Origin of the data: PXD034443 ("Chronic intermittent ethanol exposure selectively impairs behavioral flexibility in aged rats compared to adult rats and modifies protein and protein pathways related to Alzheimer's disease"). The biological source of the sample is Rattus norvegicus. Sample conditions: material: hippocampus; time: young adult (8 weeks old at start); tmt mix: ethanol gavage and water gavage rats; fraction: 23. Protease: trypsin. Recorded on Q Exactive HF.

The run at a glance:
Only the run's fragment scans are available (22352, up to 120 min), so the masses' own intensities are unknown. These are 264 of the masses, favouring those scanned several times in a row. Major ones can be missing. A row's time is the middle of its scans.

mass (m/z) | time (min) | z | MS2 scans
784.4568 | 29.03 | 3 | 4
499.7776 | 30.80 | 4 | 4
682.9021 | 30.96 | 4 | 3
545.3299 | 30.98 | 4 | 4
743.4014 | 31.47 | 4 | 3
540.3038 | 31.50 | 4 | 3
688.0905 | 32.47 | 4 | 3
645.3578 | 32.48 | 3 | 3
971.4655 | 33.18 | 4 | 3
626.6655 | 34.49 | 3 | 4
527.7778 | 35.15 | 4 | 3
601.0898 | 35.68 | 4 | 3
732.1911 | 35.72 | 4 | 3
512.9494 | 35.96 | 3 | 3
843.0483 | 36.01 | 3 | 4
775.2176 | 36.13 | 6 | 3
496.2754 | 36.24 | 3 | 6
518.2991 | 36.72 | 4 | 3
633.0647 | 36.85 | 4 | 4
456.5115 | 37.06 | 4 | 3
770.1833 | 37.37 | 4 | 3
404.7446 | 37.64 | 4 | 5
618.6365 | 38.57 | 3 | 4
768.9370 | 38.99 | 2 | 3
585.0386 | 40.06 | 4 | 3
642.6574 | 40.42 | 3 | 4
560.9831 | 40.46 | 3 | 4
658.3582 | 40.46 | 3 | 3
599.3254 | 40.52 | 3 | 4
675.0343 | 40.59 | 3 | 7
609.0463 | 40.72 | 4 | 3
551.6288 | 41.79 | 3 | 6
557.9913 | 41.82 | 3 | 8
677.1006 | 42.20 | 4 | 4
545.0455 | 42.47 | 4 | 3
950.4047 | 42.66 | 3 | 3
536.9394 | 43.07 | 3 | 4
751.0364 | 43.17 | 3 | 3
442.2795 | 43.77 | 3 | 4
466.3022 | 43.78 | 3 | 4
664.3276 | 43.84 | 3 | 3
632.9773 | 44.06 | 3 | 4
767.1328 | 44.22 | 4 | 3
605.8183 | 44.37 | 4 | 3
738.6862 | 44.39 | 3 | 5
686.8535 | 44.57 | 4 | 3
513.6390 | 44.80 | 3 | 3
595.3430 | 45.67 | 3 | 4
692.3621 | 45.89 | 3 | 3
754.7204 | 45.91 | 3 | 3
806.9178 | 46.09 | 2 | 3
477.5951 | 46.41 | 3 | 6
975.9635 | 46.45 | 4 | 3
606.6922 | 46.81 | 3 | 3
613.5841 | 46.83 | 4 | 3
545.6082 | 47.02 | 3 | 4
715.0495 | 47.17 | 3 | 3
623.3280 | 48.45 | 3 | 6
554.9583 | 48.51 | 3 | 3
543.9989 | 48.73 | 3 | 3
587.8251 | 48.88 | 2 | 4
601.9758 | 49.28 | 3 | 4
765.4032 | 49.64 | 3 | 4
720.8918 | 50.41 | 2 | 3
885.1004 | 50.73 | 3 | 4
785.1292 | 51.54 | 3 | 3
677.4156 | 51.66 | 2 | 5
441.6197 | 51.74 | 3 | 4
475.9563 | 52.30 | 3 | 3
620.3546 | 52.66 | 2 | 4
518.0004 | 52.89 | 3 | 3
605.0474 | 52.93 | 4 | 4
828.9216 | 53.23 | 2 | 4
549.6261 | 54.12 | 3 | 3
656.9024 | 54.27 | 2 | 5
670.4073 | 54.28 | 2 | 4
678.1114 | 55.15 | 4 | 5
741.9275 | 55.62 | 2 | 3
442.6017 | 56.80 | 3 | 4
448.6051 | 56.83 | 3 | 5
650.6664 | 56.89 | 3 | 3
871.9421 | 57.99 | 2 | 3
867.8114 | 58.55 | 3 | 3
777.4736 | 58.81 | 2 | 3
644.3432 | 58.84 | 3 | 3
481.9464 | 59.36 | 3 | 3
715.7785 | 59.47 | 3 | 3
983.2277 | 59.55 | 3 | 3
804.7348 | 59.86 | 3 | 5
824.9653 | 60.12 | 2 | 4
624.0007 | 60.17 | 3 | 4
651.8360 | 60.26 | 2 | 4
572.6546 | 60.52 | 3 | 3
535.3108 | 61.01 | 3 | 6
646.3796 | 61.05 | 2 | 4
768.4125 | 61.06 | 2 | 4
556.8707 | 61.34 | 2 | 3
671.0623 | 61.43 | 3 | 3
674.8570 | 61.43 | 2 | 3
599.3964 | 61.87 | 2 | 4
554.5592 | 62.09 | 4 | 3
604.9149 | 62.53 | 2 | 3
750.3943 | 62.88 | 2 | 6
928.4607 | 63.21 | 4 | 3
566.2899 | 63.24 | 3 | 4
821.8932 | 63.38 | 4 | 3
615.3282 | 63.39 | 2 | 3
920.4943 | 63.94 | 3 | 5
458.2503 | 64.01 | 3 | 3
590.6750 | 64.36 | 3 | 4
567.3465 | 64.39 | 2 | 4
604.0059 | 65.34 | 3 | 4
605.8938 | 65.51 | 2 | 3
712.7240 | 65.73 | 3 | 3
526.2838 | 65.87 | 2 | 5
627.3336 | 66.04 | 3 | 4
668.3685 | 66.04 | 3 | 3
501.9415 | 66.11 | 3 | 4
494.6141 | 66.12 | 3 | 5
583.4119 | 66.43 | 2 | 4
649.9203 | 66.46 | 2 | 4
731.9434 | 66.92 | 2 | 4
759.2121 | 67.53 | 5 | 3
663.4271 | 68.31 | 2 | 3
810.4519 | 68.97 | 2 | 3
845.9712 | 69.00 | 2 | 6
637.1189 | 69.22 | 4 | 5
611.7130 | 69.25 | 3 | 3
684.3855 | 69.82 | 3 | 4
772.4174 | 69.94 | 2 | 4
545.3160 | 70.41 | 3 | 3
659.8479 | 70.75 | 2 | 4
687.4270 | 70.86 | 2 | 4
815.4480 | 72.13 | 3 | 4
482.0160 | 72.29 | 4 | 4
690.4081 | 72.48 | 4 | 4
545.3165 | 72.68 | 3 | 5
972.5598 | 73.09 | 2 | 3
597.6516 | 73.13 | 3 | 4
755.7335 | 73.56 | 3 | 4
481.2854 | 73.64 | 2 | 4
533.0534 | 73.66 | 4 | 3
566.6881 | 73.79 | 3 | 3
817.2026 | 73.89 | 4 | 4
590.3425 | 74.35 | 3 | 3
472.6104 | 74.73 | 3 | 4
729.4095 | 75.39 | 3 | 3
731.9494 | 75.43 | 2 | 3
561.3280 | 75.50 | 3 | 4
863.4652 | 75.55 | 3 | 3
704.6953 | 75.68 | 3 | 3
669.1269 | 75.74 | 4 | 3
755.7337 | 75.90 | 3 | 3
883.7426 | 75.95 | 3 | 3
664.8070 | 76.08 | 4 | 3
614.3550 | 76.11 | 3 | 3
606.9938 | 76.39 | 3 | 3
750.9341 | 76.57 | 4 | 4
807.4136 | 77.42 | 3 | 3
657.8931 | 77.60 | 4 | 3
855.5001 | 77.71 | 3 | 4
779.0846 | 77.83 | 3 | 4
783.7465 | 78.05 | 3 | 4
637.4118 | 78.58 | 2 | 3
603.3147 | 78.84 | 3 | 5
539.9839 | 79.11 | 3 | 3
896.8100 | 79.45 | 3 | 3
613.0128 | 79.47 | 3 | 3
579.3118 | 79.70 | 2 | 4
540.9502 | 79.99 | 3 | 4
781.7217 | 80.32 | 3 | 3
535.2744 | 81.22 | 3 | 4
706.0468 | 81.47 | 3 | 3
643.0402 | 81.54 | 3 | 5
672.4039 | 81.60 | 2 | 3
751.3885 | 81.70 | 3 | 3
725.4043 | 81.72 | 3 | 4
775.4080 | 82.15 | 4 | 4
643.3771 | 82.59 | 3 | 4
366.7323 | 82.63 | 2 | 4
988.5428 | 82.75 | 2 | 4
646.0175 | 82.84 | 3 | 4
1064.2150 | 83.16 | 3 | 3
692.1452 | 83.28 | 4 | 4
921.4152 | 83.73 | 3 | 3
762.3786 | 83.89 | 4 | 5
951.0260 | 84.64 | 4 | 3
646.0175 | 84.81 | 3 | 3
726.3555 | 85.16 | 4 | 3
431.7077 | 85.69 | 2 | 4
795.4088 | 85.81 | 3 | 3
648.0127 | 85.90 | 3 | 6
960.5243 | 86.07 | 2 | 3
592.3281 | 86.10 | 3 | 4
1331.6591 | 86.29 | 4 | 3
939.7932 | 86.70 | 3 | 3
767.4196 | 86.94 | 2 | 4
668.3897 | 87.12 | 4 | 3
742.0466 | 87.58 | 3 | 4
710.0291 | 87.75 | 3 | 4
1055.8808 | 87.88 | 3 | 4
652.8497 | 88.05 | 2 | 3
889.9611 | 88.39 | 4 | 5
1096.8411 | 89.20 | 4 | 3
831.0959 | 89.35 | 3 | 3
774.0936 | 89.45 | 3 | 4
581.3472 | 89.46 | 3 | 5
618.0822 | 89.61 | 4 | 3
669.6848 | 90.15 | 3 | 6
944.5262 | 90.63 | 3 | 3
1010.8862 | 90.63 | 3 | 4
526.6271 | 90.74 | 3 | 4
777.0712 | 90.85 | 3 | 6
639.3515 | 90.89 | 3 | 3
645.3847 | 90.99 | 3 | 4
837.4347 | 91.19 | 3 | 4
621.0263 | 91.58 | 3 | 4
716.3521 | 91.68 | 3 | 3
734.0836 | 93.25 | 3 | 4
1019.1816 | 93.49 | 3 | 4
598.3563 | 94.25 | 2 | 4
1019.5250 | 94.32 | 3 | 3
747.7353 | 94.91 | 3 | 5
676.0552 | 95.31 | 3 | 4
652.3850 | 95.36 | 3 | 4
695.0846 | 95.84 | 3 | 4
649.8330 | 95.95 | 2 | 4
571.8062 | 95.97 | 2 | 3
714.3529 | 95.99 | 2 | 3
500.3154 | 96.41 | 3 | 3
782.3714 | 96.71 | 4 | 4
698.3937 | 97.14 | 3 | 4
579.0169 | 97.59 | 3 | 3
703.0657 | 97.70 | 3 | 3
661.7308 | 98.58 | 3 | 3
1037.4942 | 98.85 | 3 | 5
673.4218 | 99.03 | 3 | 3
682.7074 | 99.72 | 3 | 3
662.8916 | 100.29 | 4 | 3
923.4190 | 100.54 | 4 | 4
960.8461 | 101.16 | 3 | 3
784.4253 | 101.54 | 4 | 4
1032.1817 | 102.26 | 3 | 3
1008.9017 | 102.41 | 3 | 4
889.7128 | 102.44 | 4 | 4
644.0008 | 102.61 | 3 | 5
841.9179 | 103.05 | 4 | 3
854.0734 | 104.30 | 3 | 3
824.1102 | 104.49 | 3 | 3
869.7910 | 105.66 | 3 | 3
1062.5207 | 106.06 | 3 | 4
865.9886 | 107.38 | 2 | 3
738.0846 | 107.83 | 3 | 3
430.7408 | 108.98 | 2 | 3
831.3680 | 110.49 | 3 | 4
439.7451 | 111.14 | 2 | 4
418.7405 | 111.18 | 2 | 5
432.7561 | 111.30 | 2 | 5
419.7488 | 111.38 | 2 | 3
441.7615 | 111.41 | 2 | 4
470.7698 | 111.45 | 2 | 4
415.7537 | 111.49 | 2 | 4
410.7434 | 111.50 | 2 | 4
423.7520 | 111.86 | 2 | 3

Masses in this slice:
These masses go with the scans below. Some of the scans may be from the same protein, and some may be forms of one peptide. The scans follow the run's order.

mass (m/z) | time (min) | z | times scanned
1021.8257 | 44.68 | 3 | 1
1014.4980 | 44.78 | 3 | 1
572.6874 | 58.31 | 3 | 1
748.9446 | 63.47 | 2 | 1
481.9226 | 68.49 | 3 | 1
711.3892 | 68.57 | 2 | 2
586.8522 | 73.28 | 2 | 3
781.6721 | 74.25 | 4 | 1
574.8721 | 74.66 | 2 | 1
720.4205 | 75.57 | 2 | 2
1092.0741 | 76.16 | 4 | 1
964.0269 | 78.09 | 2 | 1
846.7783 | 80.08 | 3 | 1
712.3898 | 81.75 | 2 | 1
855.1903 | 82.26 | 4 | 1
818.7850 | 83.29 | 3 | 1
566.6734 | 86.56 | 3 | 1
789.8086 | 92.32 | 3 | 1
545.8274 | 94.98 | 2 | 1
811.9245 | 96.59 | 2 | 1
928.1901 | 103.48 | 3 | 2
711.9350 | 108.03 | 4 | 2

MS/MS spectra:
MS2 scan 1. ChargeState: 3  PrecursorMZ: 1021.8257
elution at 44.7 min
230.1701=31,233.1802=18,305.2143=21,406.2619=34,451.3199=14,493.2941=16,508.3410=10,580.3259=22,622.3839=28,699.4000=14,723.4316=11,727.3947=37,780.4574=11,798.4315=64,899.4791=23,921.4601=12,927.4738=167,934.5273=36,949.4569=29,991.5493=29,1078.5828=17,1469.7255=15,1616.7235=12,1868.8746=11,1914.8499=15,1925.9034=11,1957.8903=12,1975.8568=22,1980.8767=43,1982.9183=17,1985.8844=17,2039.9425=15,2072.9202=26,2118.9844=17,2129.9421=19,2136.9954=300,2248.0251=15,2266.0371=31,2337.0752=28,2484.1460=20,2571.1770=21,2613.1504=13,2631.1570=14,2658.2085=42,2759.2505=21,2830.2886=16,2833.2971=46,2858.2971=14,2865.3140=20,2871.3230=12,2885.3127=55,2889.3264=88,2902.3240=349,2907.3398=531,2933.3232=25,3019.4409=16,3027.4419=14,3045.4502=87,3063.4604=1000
Assigned peaks: -
Putative peptide: no confident match

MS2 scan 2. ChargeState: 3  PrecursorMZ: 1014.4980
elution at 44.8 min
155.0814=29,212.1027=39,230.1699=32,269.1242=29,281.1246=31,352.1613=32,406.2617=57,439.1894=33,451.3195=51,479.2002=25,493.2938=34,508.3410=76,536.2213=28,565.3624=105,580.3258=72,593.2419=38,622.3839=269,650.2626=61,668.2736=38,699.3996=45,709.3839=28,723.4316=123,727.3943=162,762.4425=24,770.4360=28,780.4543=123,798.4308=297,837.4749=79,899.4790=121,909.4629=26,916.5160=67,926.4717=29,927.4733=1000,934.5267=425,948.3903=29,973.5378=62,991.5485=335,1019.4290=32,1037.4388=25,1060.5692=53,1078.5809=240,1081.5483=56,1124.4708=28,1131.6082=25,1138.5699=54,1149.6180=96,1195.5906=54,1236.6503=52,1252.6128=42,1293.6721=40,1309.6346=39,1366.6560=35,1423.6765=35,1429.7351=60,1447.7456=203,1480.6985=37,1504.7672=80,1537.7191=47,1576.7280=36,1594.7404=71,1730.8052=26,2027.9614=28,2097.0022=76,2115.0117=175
Assigned peaks: int. PG = 155.08 | int. PGG = 212.10 | int. PGGG = 269.12 | b1 = 406.26 | y1 = 451.32 | b2 = 493.29 | y2 = 508.34 | y3 = 565.36 | b3 = 580.33 | y4 = 622.38 | a4 = 699.40 | b4-H2O = 709.38 | y5 = 723.43 | b4 = 727.39 | y6-H2O = 762.44 | a5 = 770.44 | y6 = 780.45 | b5 = 798.43 | y7 = 837.47 | a6 = 899.48 | b6-H2O = 909.46 | y8-H2O = 916.52 | b6 = 927.47 | y8 = 934.53 | y9-H2O = 973.54 | y9 = 991.55 | y10-H2O = 1060.57 | y10 = 1078.58 | b8 = 1081.55 | y11-H2O = 1131.61 | b9 = 1138.57 | y11 = 1149.62 | b10 = 1195.59 | y12 = 1236.65 | b11 = 1252.61 | y13 = 1293.67 | b12 = 1309.63 | b13 = 1366.66 | b14 = 1423.68 | y15-H2O = 1429.74 | y15 = 1447.75 | b15 = 1480.70 | y16 = 1504.77 | b16 = 1537.72 | b17-H2O = 1576.73 | b17 = 1594.74 | b19-H2O = 1730.81 | y26-H2O = 2097.00 | y26 = 2115.01
Putative peptide: (+304.21)-TSSFAEPGGGGGGGGGGPGGSASGPGGTGGGK(+304.21), probability 0.99

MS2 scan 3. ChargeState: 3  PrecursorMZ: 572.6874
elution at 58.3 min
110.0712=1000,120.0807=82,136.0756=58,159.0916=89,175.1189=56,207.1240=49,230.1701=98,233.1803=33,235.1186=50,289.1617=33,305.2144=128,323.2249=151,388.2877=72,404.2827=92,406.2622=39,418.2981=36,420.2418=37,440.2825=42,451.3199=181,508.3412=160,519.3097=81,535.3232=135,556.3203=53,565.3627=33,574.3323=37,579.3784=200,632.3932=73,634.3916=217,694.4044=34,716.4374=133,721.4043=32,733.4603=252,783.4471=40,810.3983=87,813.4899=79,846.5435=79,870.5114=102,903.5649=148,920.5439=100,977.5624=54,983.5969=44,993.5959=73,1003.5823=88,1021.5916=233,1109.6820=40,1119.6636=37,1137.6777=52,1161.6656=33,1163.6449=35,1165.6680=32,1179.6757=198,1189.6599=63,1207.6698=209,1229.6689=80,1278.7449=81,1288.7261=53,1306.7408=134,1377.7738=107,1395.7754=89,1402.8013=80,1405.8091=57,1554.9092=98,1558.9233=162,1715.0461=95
Assigned peaks: immonium H = 110.07 | int. PH-CO = 207.12 | int. PH = 235.12 | cleaved tag = 305.21 | b1 = 404.28 | y1 = 451.32 | y2 = 508.34 | b2 = 535.32 | y3 = 579.38 | b3 = 634.39 | y4 = 716.44 | b4 = 733.46 | y5 = 813.49 | b5 = 846.54 | y6 = 870.51 | b6 = 903.56 | y7 = 983.60 | a8 = 1109.68 | b8-H2O = 1119.66 | b8 = 1137.68
Putative peptide: (+304.21)-VMVVLGPHAGK(+304.21), probability 0.99

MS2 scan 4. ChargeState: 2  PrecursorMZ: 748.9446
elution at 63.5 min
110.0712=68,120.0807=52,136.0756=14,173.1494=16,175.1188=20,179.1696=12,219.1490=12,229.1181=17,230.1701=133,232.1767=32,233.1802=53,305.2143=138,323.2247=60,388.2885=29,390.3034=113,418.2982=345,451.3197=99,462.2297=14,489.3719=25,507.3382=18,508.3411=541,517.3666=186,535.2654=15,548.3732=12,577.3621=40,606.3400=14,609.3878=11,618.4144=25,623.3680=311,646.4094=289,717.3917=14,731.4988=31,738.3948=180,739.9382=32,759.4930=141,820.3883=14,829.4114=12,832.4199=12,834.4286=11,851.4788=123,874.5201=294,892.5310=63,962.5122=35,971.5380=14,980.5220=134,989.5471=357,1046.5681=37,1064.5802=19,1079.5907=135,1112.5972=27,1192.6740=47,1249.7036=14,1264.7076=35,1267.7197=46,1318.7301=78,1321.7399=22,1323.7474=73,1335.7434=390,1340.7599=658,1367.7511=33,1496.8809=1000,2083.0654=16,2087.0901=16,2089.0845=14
Assigned peaks: -
Putative peptide: not identified

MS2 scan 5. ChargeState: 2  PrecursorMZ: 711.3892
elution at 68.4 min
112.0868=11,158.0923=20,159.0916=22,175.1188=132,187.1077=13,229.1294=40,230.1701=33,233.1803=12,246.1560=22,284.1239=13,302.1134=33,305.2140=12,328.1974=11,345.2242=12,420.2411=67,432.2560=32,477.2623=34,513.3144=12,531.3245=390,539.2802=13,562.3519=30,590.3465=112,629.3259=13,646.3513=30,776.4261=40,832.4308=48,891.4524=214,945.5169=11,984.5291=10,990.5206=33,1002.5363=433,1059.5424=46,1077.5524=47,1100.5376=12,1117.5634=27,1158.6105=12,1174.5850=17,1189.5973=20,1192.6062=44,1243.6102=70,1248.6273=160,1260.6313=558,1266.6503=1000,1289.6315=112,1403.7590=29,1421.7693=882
Assigned peaks: immonium R-NH3 = 112.09 | y1-NH3 = 158.09 | immonium W = 159.09 | y1 = 175.12 | y2-NH3 = 229.13 | y2 = 246.16 | cleaved tag = 305.21 | y3-NH3 = 328.20 | y3 = 345.22 | b1 = 420.24 | y4 = 432.26 | b2 = 477.26 | y5-H2O = 513.31 | y5 = 531.32 | a3 = 562.35 | b3 = 590.35 | y6-NH3 = 629.33 | y6 = 646.35 | b4 = 776.43 | y7 = 832.43 | b5 = 891.45 | y8 = 945.52 | y9-H2O = 984.53 | b6 = 990.52 | y9 = 1002.54 | b7-H2O = 1059.54 | b7 = 1077.55 | b8-H2O = 1158.61 | prec = 1421.77
Putative peptide: (+304.21)-DGIWDVSVAR, probability 0.99

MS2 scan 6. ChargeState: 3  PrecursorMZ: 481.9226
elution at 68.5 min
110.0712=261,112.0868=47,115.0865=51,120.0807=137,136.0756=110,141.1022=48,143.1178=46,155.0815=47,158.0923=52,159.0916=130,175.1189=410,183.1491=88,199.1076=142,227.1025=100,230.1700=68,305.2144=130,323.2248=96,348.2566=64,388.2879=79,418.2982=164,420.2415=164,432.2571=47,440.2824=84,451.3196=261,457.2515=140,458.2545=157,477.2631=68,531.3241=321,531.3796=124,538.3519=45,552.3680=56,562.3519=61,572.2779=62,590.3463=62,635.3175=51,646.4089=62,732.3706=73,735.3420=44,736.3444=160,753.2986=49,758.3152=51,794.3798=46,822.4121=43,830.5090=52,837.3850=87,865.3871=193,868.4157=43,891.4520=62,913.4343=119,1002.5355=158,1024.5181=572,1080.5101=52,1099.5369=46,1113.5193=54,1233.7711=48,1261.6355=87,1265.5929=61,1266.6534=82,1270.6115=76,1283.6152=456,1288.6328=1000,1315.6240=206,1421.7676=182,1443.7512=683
Relative to scan 5, the neutral mass is about 21.98 Da heavier. The peaks in common include that scan's b1, b2, b3, y1, y4 and y5. Shifted by that mass: that scan's b5 to 913.43, b7 to 1099.54, y9 to 1024.52.
Assigned peaks: immonium R-NH3 = 112.09 | y1-NH3 = 158.09 | immonium W = 159.09 | y1 = 175.12 | cleaved tag = 305.21 | b1 = 420.24 | y4 = 432.26 | b2 = 477.26 | y5 = 531.32 | a3 = 562.35 | b3 = 590.35 | y7-NH3 = 837.39 | b5 = 913.43 | y9 = 1024.52 | b7 = 1099.54 | prec = 1443.75
Putative peptide: (+304.21)-DGIWDVSVAR with a sodium ion in place of a proton (+21.982 Da) (unlocalised), probability 0.90

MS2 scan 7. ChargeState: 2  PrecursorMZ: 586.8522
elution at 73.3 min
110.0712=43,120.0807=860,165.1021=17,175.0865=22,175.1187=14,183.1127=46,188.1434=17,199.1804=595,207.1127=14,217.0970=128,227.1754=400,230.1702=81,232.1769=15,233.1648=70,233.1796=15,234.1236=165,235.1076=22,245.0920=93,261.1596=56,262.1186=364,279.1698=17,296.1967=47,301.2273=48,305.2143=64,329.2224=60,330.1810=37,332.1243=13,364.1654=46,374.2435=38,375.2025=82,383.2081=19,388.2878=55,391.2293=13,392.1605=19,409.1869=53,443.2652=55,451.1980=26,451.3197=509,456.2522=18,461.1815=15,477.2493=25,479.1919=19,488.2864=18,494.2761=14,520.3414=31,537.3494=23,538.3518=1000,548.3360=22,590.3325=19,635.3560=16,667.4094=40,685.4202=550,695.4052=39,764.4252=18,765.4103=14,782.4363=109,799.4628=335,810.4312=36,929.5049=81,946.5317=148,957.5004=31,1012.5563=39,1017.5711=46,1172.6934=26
Assigned peaks: immonium F = 120.08 | a2 = 199.18 | int. FS-CO = 207.11 | int. FS-H2O = 217.10 | b2 = 227.18 | int. LF-CO = 233.16 | int. FN-CO = 234.12 | int. FS = 235.11 | int. LF = 261.16 | int. FN = 262.12 | cleaved tag = 305.21 | b3 = 374.24 | int. LFN = 375.20 | y4-H2O^2+ = 391.23 | int. FNF = 409.19 | y1 = 451.32 | b4 = 488.29 | y2-H2O = 520.34 | y2 = 538.35 | b5 = 635.36 | y3-H2O = 667.41 | y3 = 685.42 | y4-NH3 = 782.44 | y4 = 799.46 | y5-NH3 = 929.50 | y5 = 946.53 | prec = 1172.69
Putative peptide: LLFNFSK(+304.21), probability 0.98

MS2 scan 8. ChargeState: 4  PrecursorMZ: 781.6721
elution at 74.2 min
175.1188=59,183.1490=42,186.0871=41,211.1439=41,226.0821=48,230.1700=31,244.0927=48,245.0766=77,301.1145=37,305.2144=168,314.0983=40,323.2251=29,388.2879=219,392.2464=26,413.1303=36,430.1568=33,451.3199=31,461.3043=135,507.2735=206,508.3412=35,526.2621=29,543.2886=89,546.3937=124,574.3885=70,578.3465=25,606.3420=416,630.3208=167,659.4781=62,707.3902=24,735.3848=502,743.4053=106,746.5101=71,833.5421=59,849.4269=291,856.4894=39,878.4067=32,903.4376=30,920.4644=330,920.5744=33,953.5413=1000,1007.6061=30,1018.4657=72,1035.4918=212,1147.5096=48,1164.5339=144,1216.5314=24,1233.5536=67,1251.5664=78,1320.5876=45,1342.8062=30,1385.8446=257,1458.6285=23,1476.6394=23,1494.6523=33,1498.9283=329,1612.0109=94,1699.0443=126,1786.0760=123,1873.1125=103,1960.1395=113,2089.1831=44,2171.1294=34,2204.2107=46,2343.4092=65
Assigned peaks: y1 = 175.12 | int. PL-CO = 183.15 | int. NA = 186.09 | int. PL = 211.14 | int. EN-H2O = 226.08 | int. EN = 244.09 | int. DE = 245.08 | int. NAD = 301.11 | cleaved tag = 305.21 | b1 = 392.25 | int. ENAD = 430.16 | b2 = 507.27 | y5-NH3 = 526.26 | y5 = 543.29 | int. LK(+304.21) = 546.39 | a3 = 578.35 | b3 = 606.34 | y6 = 630.32 | int. ILK(+304.21) = 659.48 | a4 = 707.39 | b4 = 735.38 | y7 = 743.41 | int. SILK(+304.21) = 746.51 | b5 = 849.43 | y8 = 856.49 | b6-NH3 = 903.44 | b6 = 920.46 | y9 = 953.54 | b7-NH3 = 1018.47 | b7 = 1035.49 | b8-NH3 = 1147.51 | b8 = 1164.53 | b9-H2O = 1233.55 | b9 = 1251.57 | b10-H2O = 1320.59 | y10 = 1385.84 | b12-H2O = 1494.65 | y11 = 1498.93 | y12 = 1612.01 | y13 = 1699.04 | y14 = 1786.08 | y15 = 1873.11 | y16 = 1960.14 | y17 = 2089.18 | b15 = 2171.13 | y18 = 2204.21
Putative peptide: (+304.21)-SDVENADESSSSILK(+304.21)PLISPAAER, probability 0.99

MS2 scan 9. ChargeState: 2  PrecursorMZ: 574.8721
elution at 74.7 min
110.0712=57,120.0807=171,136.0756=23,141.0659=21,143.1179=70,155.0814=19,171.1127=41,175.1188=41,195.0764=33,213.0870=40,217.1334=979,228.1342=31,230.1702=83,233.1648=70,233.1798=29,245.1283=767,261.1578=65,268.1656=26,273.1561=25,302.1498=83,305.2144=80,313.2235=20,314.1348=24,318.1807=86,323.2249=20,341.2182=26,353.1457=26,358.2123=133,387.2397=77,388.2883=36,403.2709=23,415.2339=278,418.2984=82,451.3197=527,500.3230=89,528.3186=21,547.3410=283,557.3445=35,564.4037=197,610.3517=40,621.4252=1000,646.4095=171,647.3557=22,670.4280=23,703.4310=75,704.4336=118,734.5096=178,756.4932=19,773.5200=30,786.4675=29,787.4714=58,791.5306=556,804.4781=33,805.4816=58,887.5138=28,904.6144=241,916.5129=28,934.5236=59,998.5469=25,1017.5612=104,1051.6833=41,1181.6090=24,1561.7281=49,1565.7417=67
Assigned peaks: immonium F = 120.08 | b2 = 155.08 | b3 = 302.15 | cleaved tag = 305.21 | int. PFL = 358.21 | a4 = 387.24 | b4 = 415.23 | y1 = 451.32 | a5 = 500.32 | b5 = 528.32 | y2 = 564.40 | y3 = 621.43 | y4 = 734.51
Putative peptide: GPFLLGIK(+304.21), probability 0.98

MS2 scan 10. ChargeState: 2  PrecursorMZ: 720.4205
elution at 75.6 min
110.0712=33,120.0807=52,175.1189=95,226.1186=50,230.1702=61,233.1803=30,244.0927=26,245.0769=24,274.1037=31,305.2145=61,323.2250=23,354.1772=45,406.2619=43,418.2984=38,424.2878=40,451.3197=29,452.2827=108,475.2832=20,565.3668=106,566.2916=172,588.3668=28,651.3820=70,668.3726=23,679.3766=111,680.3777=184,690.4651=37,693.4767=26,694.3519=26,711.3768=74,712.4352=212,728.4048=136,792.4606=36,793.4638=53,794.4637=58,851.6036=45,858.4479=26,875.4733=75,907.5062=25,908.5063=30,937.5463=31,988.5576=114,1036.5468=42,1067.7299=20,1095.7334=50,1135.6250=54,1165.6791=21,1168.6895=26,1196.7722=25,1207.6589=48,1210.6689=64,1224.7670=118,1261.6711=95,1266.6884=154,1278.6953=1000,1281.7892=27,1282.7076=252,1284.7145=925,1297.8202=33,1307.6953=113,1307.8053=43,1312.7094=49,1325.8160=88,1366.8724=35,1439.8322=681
Assigned peaks: immonium F = 120.08 | y1 = 175.12 | cleaved tag = 305.21 | a1 = 424.29 | b1 = 452.28 | b2 = 565.37 | y6-NH3 = 711.38 | b3 = 712.44 | y6 = 728.40 | y7-NH3 = 858.45 | y7 = 875.47 | b5 = 937.55 | y8 = 988.56 | prec = 1439.83
Putative peptide: (+304.21)-FLFPQQSLR, probability 0.99

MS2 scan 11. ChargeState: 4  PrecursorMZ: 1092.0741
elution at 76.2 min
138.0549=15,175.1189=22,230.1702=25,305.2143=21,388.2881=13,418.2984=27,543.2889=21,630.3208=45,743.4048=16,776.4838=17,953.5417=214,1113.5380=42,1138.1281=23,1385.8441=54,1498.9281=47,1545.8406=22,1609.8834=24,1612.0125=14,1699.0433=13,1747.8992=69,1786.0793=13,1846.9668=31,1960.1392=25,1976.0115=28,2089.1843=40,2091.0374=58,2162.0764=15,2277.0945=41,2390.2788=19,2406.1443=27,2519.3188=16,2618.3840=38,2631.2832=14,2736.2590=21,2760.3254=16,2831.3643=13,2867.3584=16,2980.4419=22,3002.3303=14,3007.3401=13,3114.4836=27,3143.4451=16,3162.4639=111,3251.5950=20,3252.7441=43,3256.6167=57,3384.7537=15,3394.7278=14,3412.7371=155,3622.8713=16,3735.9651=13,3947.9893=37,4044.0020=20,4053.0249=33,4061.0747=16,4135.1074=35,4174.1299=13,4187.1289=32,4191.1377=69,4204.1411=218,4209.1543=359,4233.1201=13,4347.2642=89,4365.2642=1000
Compared with scan 8, the neutral mass is about 1241.61 Da heavier. Recurring here: that scan's y9, y10, y11, y12, y13, y14, y16 and y17. Shifted by that mass: scan 8's b5 to 2091.04 (b13 here), b6 to 2162.08 (b14 here), b7 to 2277.09 (b15 here), b8 to 2406.14 (b16 here), b15 to 3412.74 (b23 here).
Assigned peaks: y1 = 175.12 | cleaved tag = 305.21 | b1 = 418.30 | y5 = 543.29 | y6 = 630.32 | y7 = 743.40 | y9 = 953.54 | b7 = 1113.54 | y19^2+ = 1138.13 | y10 = 1385.84 | y11 = 1498.93 | b8 = 1545.84 | y12 = 1612.01 | y13 = 1699.04 | b10 = 1747.90 | y14 = 1786.08 | b11 = 1846.97 | y16 = 1960.14 | b12 = 1976.01 | y17 = 2089.18 | b13 = 2091.04 | b14 = 2162.08 | b15 = 2277.09 | y20 = 2390.28 | b16 = 2406.14 | y21 = 2519.32 | y22 = 2618.38 | b20-H2O = 2736.26 | b21 = 2867.36 | b22 = 2980.44 | y25 = 3252.74 | a23 = 3384.75 | b23-H2O = 3394.73 | b23 = 3412.74 | b25 = 3622.87 | b26 = 3735.97 | y31 = 3947.99 | b31-NH3 = 4174.13 | b31 = 4191.14 | prec = 4365.26
Putative peptide: (+304.21)-ISENYSDK(+304.21)SDVEN(+0.98)ADESSSSILK(+304.21)PLISPAAER, probability 0.99

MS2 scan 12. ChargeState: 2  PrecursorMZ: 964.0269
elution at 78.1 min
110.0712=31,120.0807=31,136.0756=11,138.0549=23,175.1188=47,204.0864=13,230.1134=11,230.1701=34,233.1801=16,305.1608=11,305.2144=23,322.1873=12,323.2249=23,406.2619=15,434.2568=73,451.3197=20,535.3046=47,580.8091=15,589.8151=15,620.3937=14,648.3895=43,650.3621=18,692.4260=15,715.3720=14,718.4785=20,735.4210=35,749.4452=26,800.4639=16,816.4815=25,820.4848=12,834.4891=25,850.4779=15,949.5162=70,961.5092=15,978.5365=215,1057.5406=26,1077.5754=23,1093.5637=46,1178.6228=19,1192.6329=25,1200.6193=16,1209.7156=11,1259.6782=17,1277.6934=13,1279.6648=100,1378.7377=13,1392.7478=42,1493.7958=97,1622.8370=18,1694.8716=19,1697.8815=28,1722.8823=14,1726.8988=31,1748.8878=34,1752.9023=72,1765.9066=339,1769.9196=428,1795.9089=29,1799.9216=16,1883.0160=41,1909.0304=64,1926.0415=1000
Assigned peaks: immonium F = 120.08 | y1 = 175.12 | y2-NH3 = 305.16 | cleaved tag = 305.21 | y2 = 322.19 | a1 = 406.26 | b1 = 434.26 | b2 = 535.30 | a3 = 620.39 | b3 = 648.39 | y5 = 650.36 | b4 = 735.42 | b5-H2O = 816.48 | b5 = 834.49 | y7 = 850.48 | b6 = 949.52 | y8-NH3 = 961.51 | y8 = 978.54 | b7 = 1077.58 | y9 = 1093.56 | b8 = 1178.62 | y10 = 1192.63 | b9-H2O = 1259.68 | b9 = 1277.69 | y11 = 1279.66 | b10 = 1378.74 | y12 = 1392.75 | y13 = 1493.80
Putative peptide: (+304.21)-ETISVDQTVTQVFR, probability 0.99

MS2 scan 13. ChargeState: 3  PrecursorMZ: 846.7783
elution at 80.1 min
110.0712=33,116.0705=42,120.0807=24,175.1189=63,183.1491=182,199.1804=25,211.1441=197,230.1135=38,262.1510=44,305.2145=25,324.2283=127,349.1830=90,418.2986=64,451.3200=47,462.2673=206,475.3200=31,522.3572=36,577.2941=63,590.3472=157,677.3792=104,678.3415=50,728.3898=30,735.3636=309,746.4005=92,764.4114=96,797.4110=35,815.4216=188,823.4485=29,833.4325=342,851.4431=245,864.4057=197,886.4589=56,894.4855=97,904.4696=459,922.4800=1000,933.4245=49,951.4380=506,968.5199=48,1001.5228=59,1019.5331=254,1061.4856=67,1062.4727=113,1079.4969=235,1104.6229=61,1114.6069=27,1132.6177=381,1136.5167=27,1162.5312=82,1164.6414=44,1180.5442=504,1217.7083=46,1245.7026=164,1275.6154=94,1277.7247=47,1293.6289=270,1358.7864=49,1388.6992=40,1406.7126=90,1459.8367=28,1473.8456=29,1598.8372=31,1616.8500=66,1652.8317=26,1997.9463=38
Assigned peaks: y1 = 175.12 | int. PL-CO = 183.15 | int. PL = 211.14 | int. TQ = 230.11 | y2 = 262.15 | cleaved tag = 305.21 | int. PLL = 324.23 | y3 = 349.18 | b1 = 418.30 | y4 = 462.27 | b2 = 475.32 | y5 = 577.29 | b3 = 590.35 | b4 = 677.38 | y6 = 678.34 | y7 = 735.36 | b5-H2O = 746.40 | b5 = 764.41 | a6 = 823.45 | b6-H2O = 833.43 | b6 = 851.44 | y8 = 864.41 | a7 = 894.49 | b7-H2O = 904.47 | b7 = 922.48 | y9-H2O = 933.42 | y9 = 951.44 | b8-H2O = 1001.52 | b8 = 1019.53 | y10-H2O = 1061.49 | y10-NH3 = 1062.47 | y10 = 1079.50 | a9 = 1104.62 | b9-H2O = 1114.61 | b9 = 1132.62 | y11-H2O = 1162.53 | y11 = 1180.54 | a10 = 1217.71 | b10 = 1245.70 | y12-H2O = 1275.62 | y12 = 1293.63 | b11 = 1358.79 | y13-H2O = 1388.70 | y13 = 1406.71 | b12 = 1459.84 | y15-H2O = 1598.84 | y15 = 1616.85
Putative peptide: (+304.21)-LGDSSSAPLLLTQSEGTDLSSR, probability 0.99

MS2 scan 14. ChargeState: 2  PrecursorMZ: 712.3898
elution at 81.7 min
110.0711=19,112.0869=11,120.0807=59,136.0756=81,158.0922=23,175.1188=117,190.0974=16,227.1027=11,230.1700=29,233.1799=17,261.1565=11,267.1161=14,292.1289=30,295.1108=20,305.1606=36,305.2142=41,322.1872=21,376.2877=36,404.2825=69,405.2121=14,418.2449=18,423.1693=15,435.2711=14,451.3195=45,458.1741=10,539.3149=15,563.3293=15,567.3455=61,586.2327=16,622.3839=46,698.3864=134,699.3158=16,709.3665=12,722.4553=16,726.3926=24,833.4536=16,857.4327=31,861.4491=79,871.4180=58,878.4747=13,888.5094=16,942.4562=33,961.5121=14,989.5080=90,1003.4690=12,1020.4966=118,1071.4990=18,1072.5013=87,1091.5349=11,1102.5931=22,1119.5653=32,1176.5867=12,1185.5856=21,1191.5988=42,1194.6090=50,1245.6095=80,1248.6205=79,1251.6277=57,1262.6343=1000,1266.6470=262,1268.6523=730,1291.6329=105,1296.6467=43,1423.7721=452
Assigned peaks: immonium R-NH3 = 112.09 | immonium F = 120.08 | immonium Y = 136.08 | y1-NH3 = 158.09 | y1 = 175.12 | y2-NH3 = 305.16 | cleaved tag = 305.21 | y2 = 322.19 | a1 = 376.29 | b1 = 404.28 | int. YQL = 405.21 | y3-NH3 = 418.24 | int. MYQ = 423.17 | y3 = 435.27 | int. YMY = 458.17 | y4 = 563.33 | b2 = 567.35 | int. YMYQ = 586.23 | b3 = 698.39 | y5-NH3 = 709.37 | y5 = 726.39 | a4 = 833.45 | y6 = 857.43 | b4 = 861.45 | a5 = 961.51 | b5 = 989.51 | y7-NH3 = 1003.47 | y7 = 1020.50 | b6 = 1102.59 | prec = 1423.77
Putative peptide: (+304.21)-VYMYQLFR, probability 0.99

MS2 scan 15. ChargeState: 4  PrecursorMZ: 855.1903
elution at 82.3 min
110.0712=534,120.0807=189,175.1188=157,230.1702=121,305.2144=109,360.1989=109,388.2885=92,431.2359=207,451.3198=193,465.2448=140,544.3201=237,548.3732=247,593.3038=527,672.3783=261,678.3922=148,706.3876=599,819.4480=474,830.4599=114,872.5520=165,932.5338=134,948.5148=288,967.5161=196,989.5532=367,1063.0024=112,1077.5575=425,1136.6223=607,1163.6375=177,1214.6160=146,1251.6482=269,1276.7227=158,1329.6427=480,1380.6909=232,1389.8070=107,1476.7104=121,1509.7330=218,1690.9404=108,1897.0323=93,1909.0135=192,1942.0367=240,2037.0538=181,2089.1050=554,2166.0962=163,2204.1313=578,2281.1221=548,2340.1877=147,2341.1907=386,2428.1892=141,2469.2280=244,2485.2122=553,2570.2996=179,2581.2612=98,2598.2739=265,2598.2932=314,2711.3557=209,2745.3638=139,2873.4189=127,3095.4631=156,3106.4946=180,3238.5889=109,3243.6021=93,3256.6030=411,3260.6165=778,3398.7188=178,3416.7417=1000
Assigned peaks: immonium H = 110.07 | immonium F = 120.08 | y1 = 175.12 | cleaved tag = 305.21 | y3 = 360.20 | y4 = 431.24 | b1 = 465.24 | y5 = 544.32 | b2 = 593.30 | y6 = 672.38 | a3 = 678.39 | b3 = 706.39 | y7 = 819.45 | y8 = 932.53 | b5 = 948.51 | y9 = 989.55 | b6 = 1077.56 | y10 = 1136.62 | b7 = 1214.62 | y11 = 1251.65 | b8 = 1329.64 | y12 = 1380.69 | b9 = 1476.71 | y13 = 1509.73 | b10 = 1909.01 | y14 = 1942.04 | y15 = 2089.11 | y16 = 2204.13 | y17 = 2341.19 | b22 = 3243.60
Putative peptide: (+304.21)-C(+57.02)QILEEHDFK(+304.21)EEDFGLFQLAGQR, probability 0.99

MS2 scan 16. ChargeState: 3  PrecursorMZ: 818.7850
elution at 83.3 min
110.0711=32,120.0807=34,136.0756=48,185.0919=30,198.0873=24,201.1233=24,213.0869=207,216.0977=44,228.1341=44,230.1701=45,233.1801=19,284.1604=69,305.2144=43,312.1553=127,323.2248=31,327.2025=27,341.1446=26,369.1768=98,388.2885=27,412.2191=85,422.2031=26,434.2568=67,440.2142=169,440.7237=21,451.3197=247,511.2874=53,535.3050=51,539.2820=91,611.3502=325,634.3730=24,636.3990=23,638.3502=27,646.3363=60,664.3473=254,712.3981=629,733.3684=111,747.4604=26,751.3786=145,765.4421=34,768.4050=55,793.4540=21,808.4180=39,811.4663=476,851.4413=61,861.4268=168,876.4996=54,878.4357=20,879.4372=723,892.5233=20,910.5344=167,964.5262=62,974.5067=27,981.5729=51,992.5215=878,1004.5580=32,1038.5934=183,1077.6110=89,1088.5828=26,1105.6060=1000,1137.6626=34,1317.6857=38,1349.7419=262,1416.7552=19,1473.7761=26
Assigned peaks: int. PD-CO = 185.09 | int. SQ-H2O = 198.09 | int. VT = 201.12 | int. PD = 213.09 | int. SQ = 216.10 | int. VGA = 228.13 | cleaved tag = 305.21 | int. PDV = 312.16 | int. VGAV = 327.20 | int. PDVG = 369.18 | b1 = 434.26 | int. PDVGA = 440.21 | y1 = 451.32 | y7-NH3^2+ = 511.29 | b2 = 535.31 | int. PDVGAV = 539.28 | y2 = 611.35 | b3-H2O = 646.34 | b3 = 664.35 | y3 = 712.40 | b4-H2O = 733.37 | b4 = 751.38 | y4-H2O = 793.45 | y4 = 811.47 | a5 = 851.44 | b5-H2O = 861.43 | b5 = 879.44 | y5-H2O = 892.52 | y5 = 910.53 | a6 = 964.53 | b6-H2O = 974.51 | y6 = 981.57 | b6 = 992.52 | y7 = 1038.59 | a7 = 1077.61 | b7-NH3 = 1088.58 | b7 = 1105.61 | y8 = 1137.66 | b9 = 1317.69 | y10 = 1349.74 | b10 = 1416.76 | b11 = 1473.78
Putative peptide: (+304.21)-ETESQLLPDVGAVVTC(+57.02)K(+304.21), probability 0.99

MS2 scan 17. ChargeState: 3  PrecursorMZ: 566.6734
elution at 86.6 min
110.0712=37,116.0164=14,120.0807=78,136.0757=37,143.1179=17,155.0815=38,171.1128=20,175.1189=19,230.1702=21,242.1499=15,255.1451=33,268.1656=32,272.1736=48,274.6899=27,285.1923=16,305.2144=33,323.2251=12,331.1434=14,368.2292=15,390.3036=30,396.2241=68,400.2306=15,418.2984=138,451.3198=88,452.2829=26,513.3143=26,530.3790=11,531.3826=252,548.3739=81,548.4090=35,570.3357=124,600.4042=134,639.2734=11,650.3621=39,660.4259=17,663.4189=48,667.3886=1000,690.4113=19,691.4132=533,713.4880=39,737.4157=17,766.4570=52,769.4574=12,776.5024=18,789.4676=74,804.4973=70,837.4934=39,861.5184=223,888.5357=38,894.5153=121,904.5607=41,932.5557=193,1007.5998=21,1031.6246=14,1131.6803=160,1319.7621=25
Assigned peaks: int. IG-CO = 143.12 | int. PG = 155.08 | int. IG = 171.11 | y1 = 175.12 | int. LQ = 242.15 | y2-NH3 = 255.15 | int. AVP = 268.17 | y2 = 272.17 | cleaved tag = 305.21 | int. C(+57.02)IG = 331.14 | a1 = 390.30 | int. PGLQ = 396.22 | y3 = 400.23 | b1 = 418.30 | y4 = 513.31 | b2 = 531.38 | y5 = 570.34 | y6-NH3 = 650.36 | a3 = 663.42 | y6 = 667.39 | b3 = 691.41 | y7 = 766.46 | a4 = 776.50 | b4 = 804.50 | y8 = 837.49 | b5 = 861.52 | y9 = 894.52 | a6 = 904.56 | b6 = 932.56 | y10 = 1007.60 | b7 = 1031.62
Putative peptide: (+304.21)-ILC(+57.02)IGAVPGLQPR, probability 0.99

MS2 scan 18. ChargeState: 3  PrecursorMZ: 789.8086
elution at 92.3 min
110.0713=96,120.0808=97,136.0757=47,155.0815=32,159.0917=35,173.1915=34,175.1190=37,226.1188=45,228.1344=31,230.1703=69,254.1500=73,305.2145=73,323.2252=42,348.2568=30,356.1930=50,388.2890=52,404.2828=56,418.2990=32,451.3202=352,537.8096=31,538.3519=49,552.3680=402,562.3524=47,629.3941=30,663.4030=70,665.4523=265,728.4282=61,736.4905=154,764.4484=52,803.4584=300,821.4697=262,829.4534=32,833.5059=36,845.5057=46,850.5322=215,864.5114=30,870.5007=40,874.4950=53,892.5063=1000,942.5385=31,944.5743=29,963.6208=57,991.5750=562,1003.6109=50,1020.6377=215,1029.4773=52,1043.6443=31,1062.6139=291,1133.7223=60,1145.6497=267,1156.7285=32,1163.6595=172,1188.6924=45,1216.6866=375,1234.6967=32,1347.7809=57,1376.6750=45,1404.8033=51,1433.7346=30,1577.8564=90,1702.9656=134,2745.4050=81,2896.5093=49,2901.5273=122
Assigned peaks: int. LN = 228.13 | cleaved tag = 305.21 | int. GLNA = 356.19 | b1 = 404.28 | y1 = 451.32 | y2 = 552.37 | b3 = 562.35 | b4 = 663.40 | y3 = 665.45 | y4 = 736.49 | b5 = 764.45 | b6-H2O = 803.46 | b6 = 821.47 | y5-NH3 = 833.51 | y5 = 850.53 | a7 = 864.51 | b7-H2O = 874.50 | b7 = 892.51 | y6 = 963.62 | b8 = 991.58 | y7-NH3 = 1003.61 | y7 = 1020.64 | b9 = 1062.61 | y8 = 1133.72 | b10-H2O = 1145.65 | b10 = 1163.66 | b11-H2O = 1216.69 | b11 = 1234.70 | b12 = 1347.78 | b13 = 1404.80 | b16 = 1702.97
Putative peptide: (+304.21)-VSATTGAVATALGLNALTK(+304.21), probability 0.99

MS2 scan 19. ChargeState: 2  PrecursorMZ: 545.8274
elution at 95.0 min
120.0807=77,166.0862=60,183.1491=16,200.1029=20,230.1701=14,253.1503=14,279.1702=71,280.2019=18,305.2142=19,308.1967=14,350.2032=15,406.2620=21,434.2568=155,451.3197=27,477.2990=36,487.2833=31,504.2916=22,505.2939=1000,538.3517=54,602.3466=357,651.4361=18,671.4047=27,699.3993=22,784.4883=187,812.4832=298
Assigned peaks: immonium F = 120.08 | y1 = 166.09 | y2 = 279.17 | cleaved tag = 305.21 | int. PPI = 308.20 | a1 = 406.26 | b1 = 434.26 | a2 = 477.30 | b2-H2O = 487.28 | b2 = 505.29 | b3 = 602.35 | a4 = 671.40 | b4 = 699.40 | a5 = 784.49 | b5 = 812.48
Putative peptide: (+304.21)-EAPPIIF, probability 0.99

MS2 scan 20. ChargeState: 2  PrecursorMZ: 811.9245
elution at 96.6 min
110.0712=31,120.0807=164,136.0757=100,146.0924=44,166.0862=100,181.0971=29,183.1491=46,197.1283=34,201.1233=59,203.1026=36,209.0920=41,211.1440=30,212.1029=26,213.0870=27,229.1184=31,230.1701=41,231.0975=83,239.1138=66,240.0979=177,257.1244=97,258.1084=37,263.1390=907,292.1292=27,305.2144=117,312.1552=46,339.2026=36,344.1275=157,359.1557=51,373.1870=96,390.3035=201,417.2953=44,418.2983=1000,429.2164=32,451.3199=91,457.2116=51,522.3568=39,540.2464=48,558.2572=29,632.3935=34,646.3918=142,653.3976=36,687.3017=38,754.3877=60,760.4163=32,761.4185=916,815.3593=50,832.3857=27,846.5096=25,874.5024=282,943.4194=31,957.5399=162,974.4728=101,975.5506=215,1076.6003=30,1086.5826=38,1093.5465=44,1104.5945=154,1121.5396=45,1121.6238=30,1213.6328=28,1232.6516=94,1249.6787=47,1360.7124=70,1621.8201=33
Assigned peaks: immonium F = 120.08 | y1 = 166.09 | int. DI-CO = 201.12 | int. TE-CO = 203.10 | int. TE-H2O = 213.09 | int. DI = 229.12 | int. TE = 231.10 | int. EQ-H2O = 240.10 | int. QQ = 257.12 | int. EQ = 258.11 | y2 = 263.14 | cleaved tag = 305.21 | int. PMD = 344.13 | int. TEQ = 359.16 | y3-H2O = 373.19 | a1 = 390.30 | b1 = 418.30 | int. PMDI = 457.21 | int. PMDIT = 558.26 | b3 = 646.39 | int. PMDITE = 687.30 | b4 = 761.42 | a5 = 846.51 | b5 = 874.50 | b6-H2O = 957.54 | b6 = 975.55 | a7 = 1076.60 | b7-H2O = 1086.58 | b7 = 1104.59 | b8 = 1232.65 | b9 = 1360.71
Putative peptide: (+304.21)-IPMDITEQQPF, probability 0.99

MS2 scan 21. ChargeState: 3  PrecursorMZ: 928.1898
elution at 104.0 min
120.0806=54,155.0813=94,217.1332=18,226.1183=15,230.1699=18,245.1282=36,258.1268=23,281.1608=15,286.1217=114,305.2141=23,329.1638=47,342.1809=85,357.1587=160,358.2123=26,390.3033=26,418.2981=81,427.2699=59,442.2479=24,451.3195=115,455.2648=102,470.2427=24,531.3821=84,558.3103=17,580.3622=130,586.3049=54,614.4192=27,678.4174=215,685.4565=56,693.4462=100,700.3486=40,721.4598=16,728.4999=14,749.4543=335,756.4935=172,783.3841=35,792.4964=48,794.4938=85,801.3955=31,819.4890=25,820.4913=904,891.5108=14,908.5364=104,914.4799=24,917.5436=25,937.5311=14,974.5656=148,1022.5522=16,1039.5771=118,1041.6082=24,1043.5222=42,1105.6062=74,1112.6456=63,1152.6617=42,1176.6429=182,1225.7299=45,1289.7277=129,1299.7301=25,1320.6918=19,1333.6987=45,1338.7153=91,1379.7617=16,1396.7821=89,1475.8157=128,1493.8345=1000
Assigned peaks: immonium F = 120.08 | int. PG = 155.08 | int. PF-CO = 217.13 | int. APG = 226.12 | int. PF = 245.13 | int. PGM = 286.12 | cleaved tag = 305.21 | int. PPF = 342.18 | int. APGM = 357.16 | int. PFI = 358.21 | a1 = 390.30 | b1 = 418.30 | y1 = 451.32 | int. IPPF = 455.26 | int. PGMAI = 470.24 | b2 = 531.38 | y2 = 580.36 | int. PPFIM = 586.30 | b3-CH4SO = 614.42 | b3 = 678.42 | b4-CH4SO = 685.46 | y3 = 693.45 | int. PPFIMN = 700.35 | a4 = 721.46 | b4 = 749.45 | b5-CH4SO = 756.49 | a5 = 792.50 | y4 = 794.49 | b5 = 820.49 | y5-NH3 = 891.51 | y5 = 908.54 | b6 = 917.54 | b7 = 974.57 | y6-NH3 = 1022.55 | y6 = 1039.58 | b8-CH4SO = 1041.61 | b8 = 1105.61 | b9-CH4SO = 1112.65 | y7 = 1152.66 | b9 = 1176.64 | b10-CH4SO = 1225.73 | b10 = 1289.73 | y8 = 1299.73 | y9-NH3 = 1379.76 | y9 = 1396.78 | y10-H2O = 1475.82 | y10 = 1493.83
Putative peptide: (+304.21)-ILM(+15.99)AAPGMAIPPFIMNTLEK(+304.21), probability 0.99

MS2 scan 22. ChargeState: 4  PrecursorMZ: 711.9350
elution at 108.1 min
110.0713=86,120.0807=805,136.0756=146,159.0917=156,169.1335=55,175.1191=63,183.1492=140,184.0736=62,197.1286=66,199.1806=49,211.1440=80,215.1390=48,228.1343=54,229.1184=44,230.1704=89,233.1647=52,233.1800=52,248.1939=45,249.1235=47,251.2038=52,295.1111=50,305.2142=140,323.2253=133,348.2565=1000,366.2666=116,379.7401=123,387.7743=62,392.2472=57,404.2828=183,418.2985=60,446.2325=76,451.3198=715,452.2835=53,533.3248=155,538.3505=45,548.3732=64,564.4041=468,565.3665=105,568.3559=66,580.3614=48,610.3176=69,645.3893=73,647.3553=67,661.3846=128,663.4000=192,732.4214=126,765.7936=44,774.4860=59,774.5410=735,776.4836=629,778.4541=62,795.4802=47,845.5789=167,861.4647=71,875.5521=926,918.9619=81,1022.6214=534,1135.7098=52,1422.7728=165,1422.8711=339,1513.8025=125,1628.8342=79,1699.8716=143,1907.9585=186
Assigned peaks: immonium F = 120.08 | int. PI-CO = 183.15 | int. TL-H2O = 197.13 | int. PI = 211.14 | int. TL = 215.14 | int. FM(+15.99) = 295.11 | cleaved tag = 305.21 | y4^2+ = 387.77 | b1 = 404.28 | y1 = 451.32 | y2 = 564.40 | b4-H2O = 645.39 | b4 = 663.40 | y4 = 774.54 | b5 = 776.48 | y5 = 845.58 | b6 = 875.55 | b7 = 1022.62 | b8 = 1135.71 | prec^2+ = 1422.87
Putative peptide: (+304.21)-VTGTLVFILTGLSVFM(+15.99)APILK(+304.21), probability 0.99

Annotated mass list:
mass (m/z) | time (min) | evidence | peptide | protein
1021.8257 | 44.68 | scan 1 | unknown | -
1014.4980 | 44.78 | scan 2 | (+304.21)-TSSFAEPGGGGGGGGGGPGGSASGPGGTGGGK(+304.21) | Gsk3a
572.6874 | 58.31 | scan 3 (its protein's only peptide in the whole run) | (+304.21)-VMVVLGPHAGK(+304.21) | Gpkow (rests on one peptide)
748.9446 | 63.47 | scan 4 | unknown | -
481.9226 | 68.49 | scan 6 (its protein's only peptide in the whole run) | (+304.21)-DGIWDVSVAR with a sodium ion in place of a proton (+21.982 Da) (unlocalised) | Wdr37 (rests on one peptide)
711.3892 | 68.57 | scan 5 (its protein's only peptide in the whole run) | (+304.21)-DGIWDVSVAR | Wdr37 (rests on one peptide)
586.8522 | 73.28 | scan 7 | LLFNFSK(+304.21) | Slc4a4
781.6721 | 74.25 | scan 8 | (+304.21)-SDVENADESSSSILK(+304.21)PLISPAAER | Slc4a4
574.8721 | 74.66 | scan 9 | GPFLLGIK(+304.21) | Aco1
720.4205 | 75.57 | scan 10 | (+304.21)-FLFPQQSLR | Fry
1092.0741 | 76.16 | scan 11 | (+304.21)-ISENYSDK(+304.21)SDVEN(+0.98)ADESSSSILK(+304.21)PLISPAAER | Slc4a4
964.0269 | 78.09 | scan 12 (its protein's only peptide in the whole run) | (+304.21)-ETISVDQTVTQVFR | Depdc5 (rests on one peptide)
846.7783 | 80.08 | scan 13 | (+304.21)-LGDSSSAPLLLTQSEGTDLSSR | Akap10
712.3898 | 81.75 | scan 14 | (+304.21)-VYMYQLFR | Gsk3a
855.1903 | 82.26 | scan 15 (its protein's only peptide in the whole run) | (+304.21)-C(+57.02)QILEEHDFK(+304.21)EEDFGLFQLAGQR | Glmn (rests on one peptide)
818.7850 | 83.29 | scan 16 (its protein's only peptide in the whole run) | (+304.21)-ETESQLLPDVGAVVTC(+57.02)K(+304.21) | Exosc1 (rests on one peptide)
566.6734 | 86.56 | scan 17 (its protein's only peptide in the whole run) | (+304.21)-ILC(+57.02)IGAVPGLQPR | Arhgef17 (rests on one peptide)
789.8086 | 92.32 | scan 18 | (+304.21)-VSATTGAVATALGLNALTK(+304.21) | Sfxn1
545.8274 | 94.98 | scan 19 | (+304.21)-EAPPIIF | Cytochrome c oxidase subunit 7A2-like, mitochondrial (A6H9M3)
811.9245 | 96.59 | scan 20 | (+304.21)-IPMDITEQQPF | Slc4a4
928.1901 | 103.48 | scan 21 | (+304.21)-ILM(+15.99)AAPGMAIPPFIMNTLEK(+304.21) | Sfxn1
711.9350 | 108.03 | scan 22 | (+304.21)-VTGTLVFILTGLSVFM(+15.99)APILK(+304.21) | Slc4a4

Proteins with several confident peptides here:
- Scans 2 and 14: 2 peptides of Glycogen synthase kinase-3 alpha (Gsk3a, P18265). These scans cover residues 19-50 and 223-230 of its 483 residues.
- Scans 7, 8, 11, 20 and 22: 5 peptides of Electrogenic sodium bicarbonate cotransporter 1 (Slc4a4, Q9JI66). These scans cover residues 60-91, 538-544, 878-898 and 1047-1057 of its 1079 residues.
- Scans 18 and 21: 2 peptides of Sideroflexin-1 (Sfxn1, Q63965). These scans cover residues 152-170 and 234-253 of its 322 residues.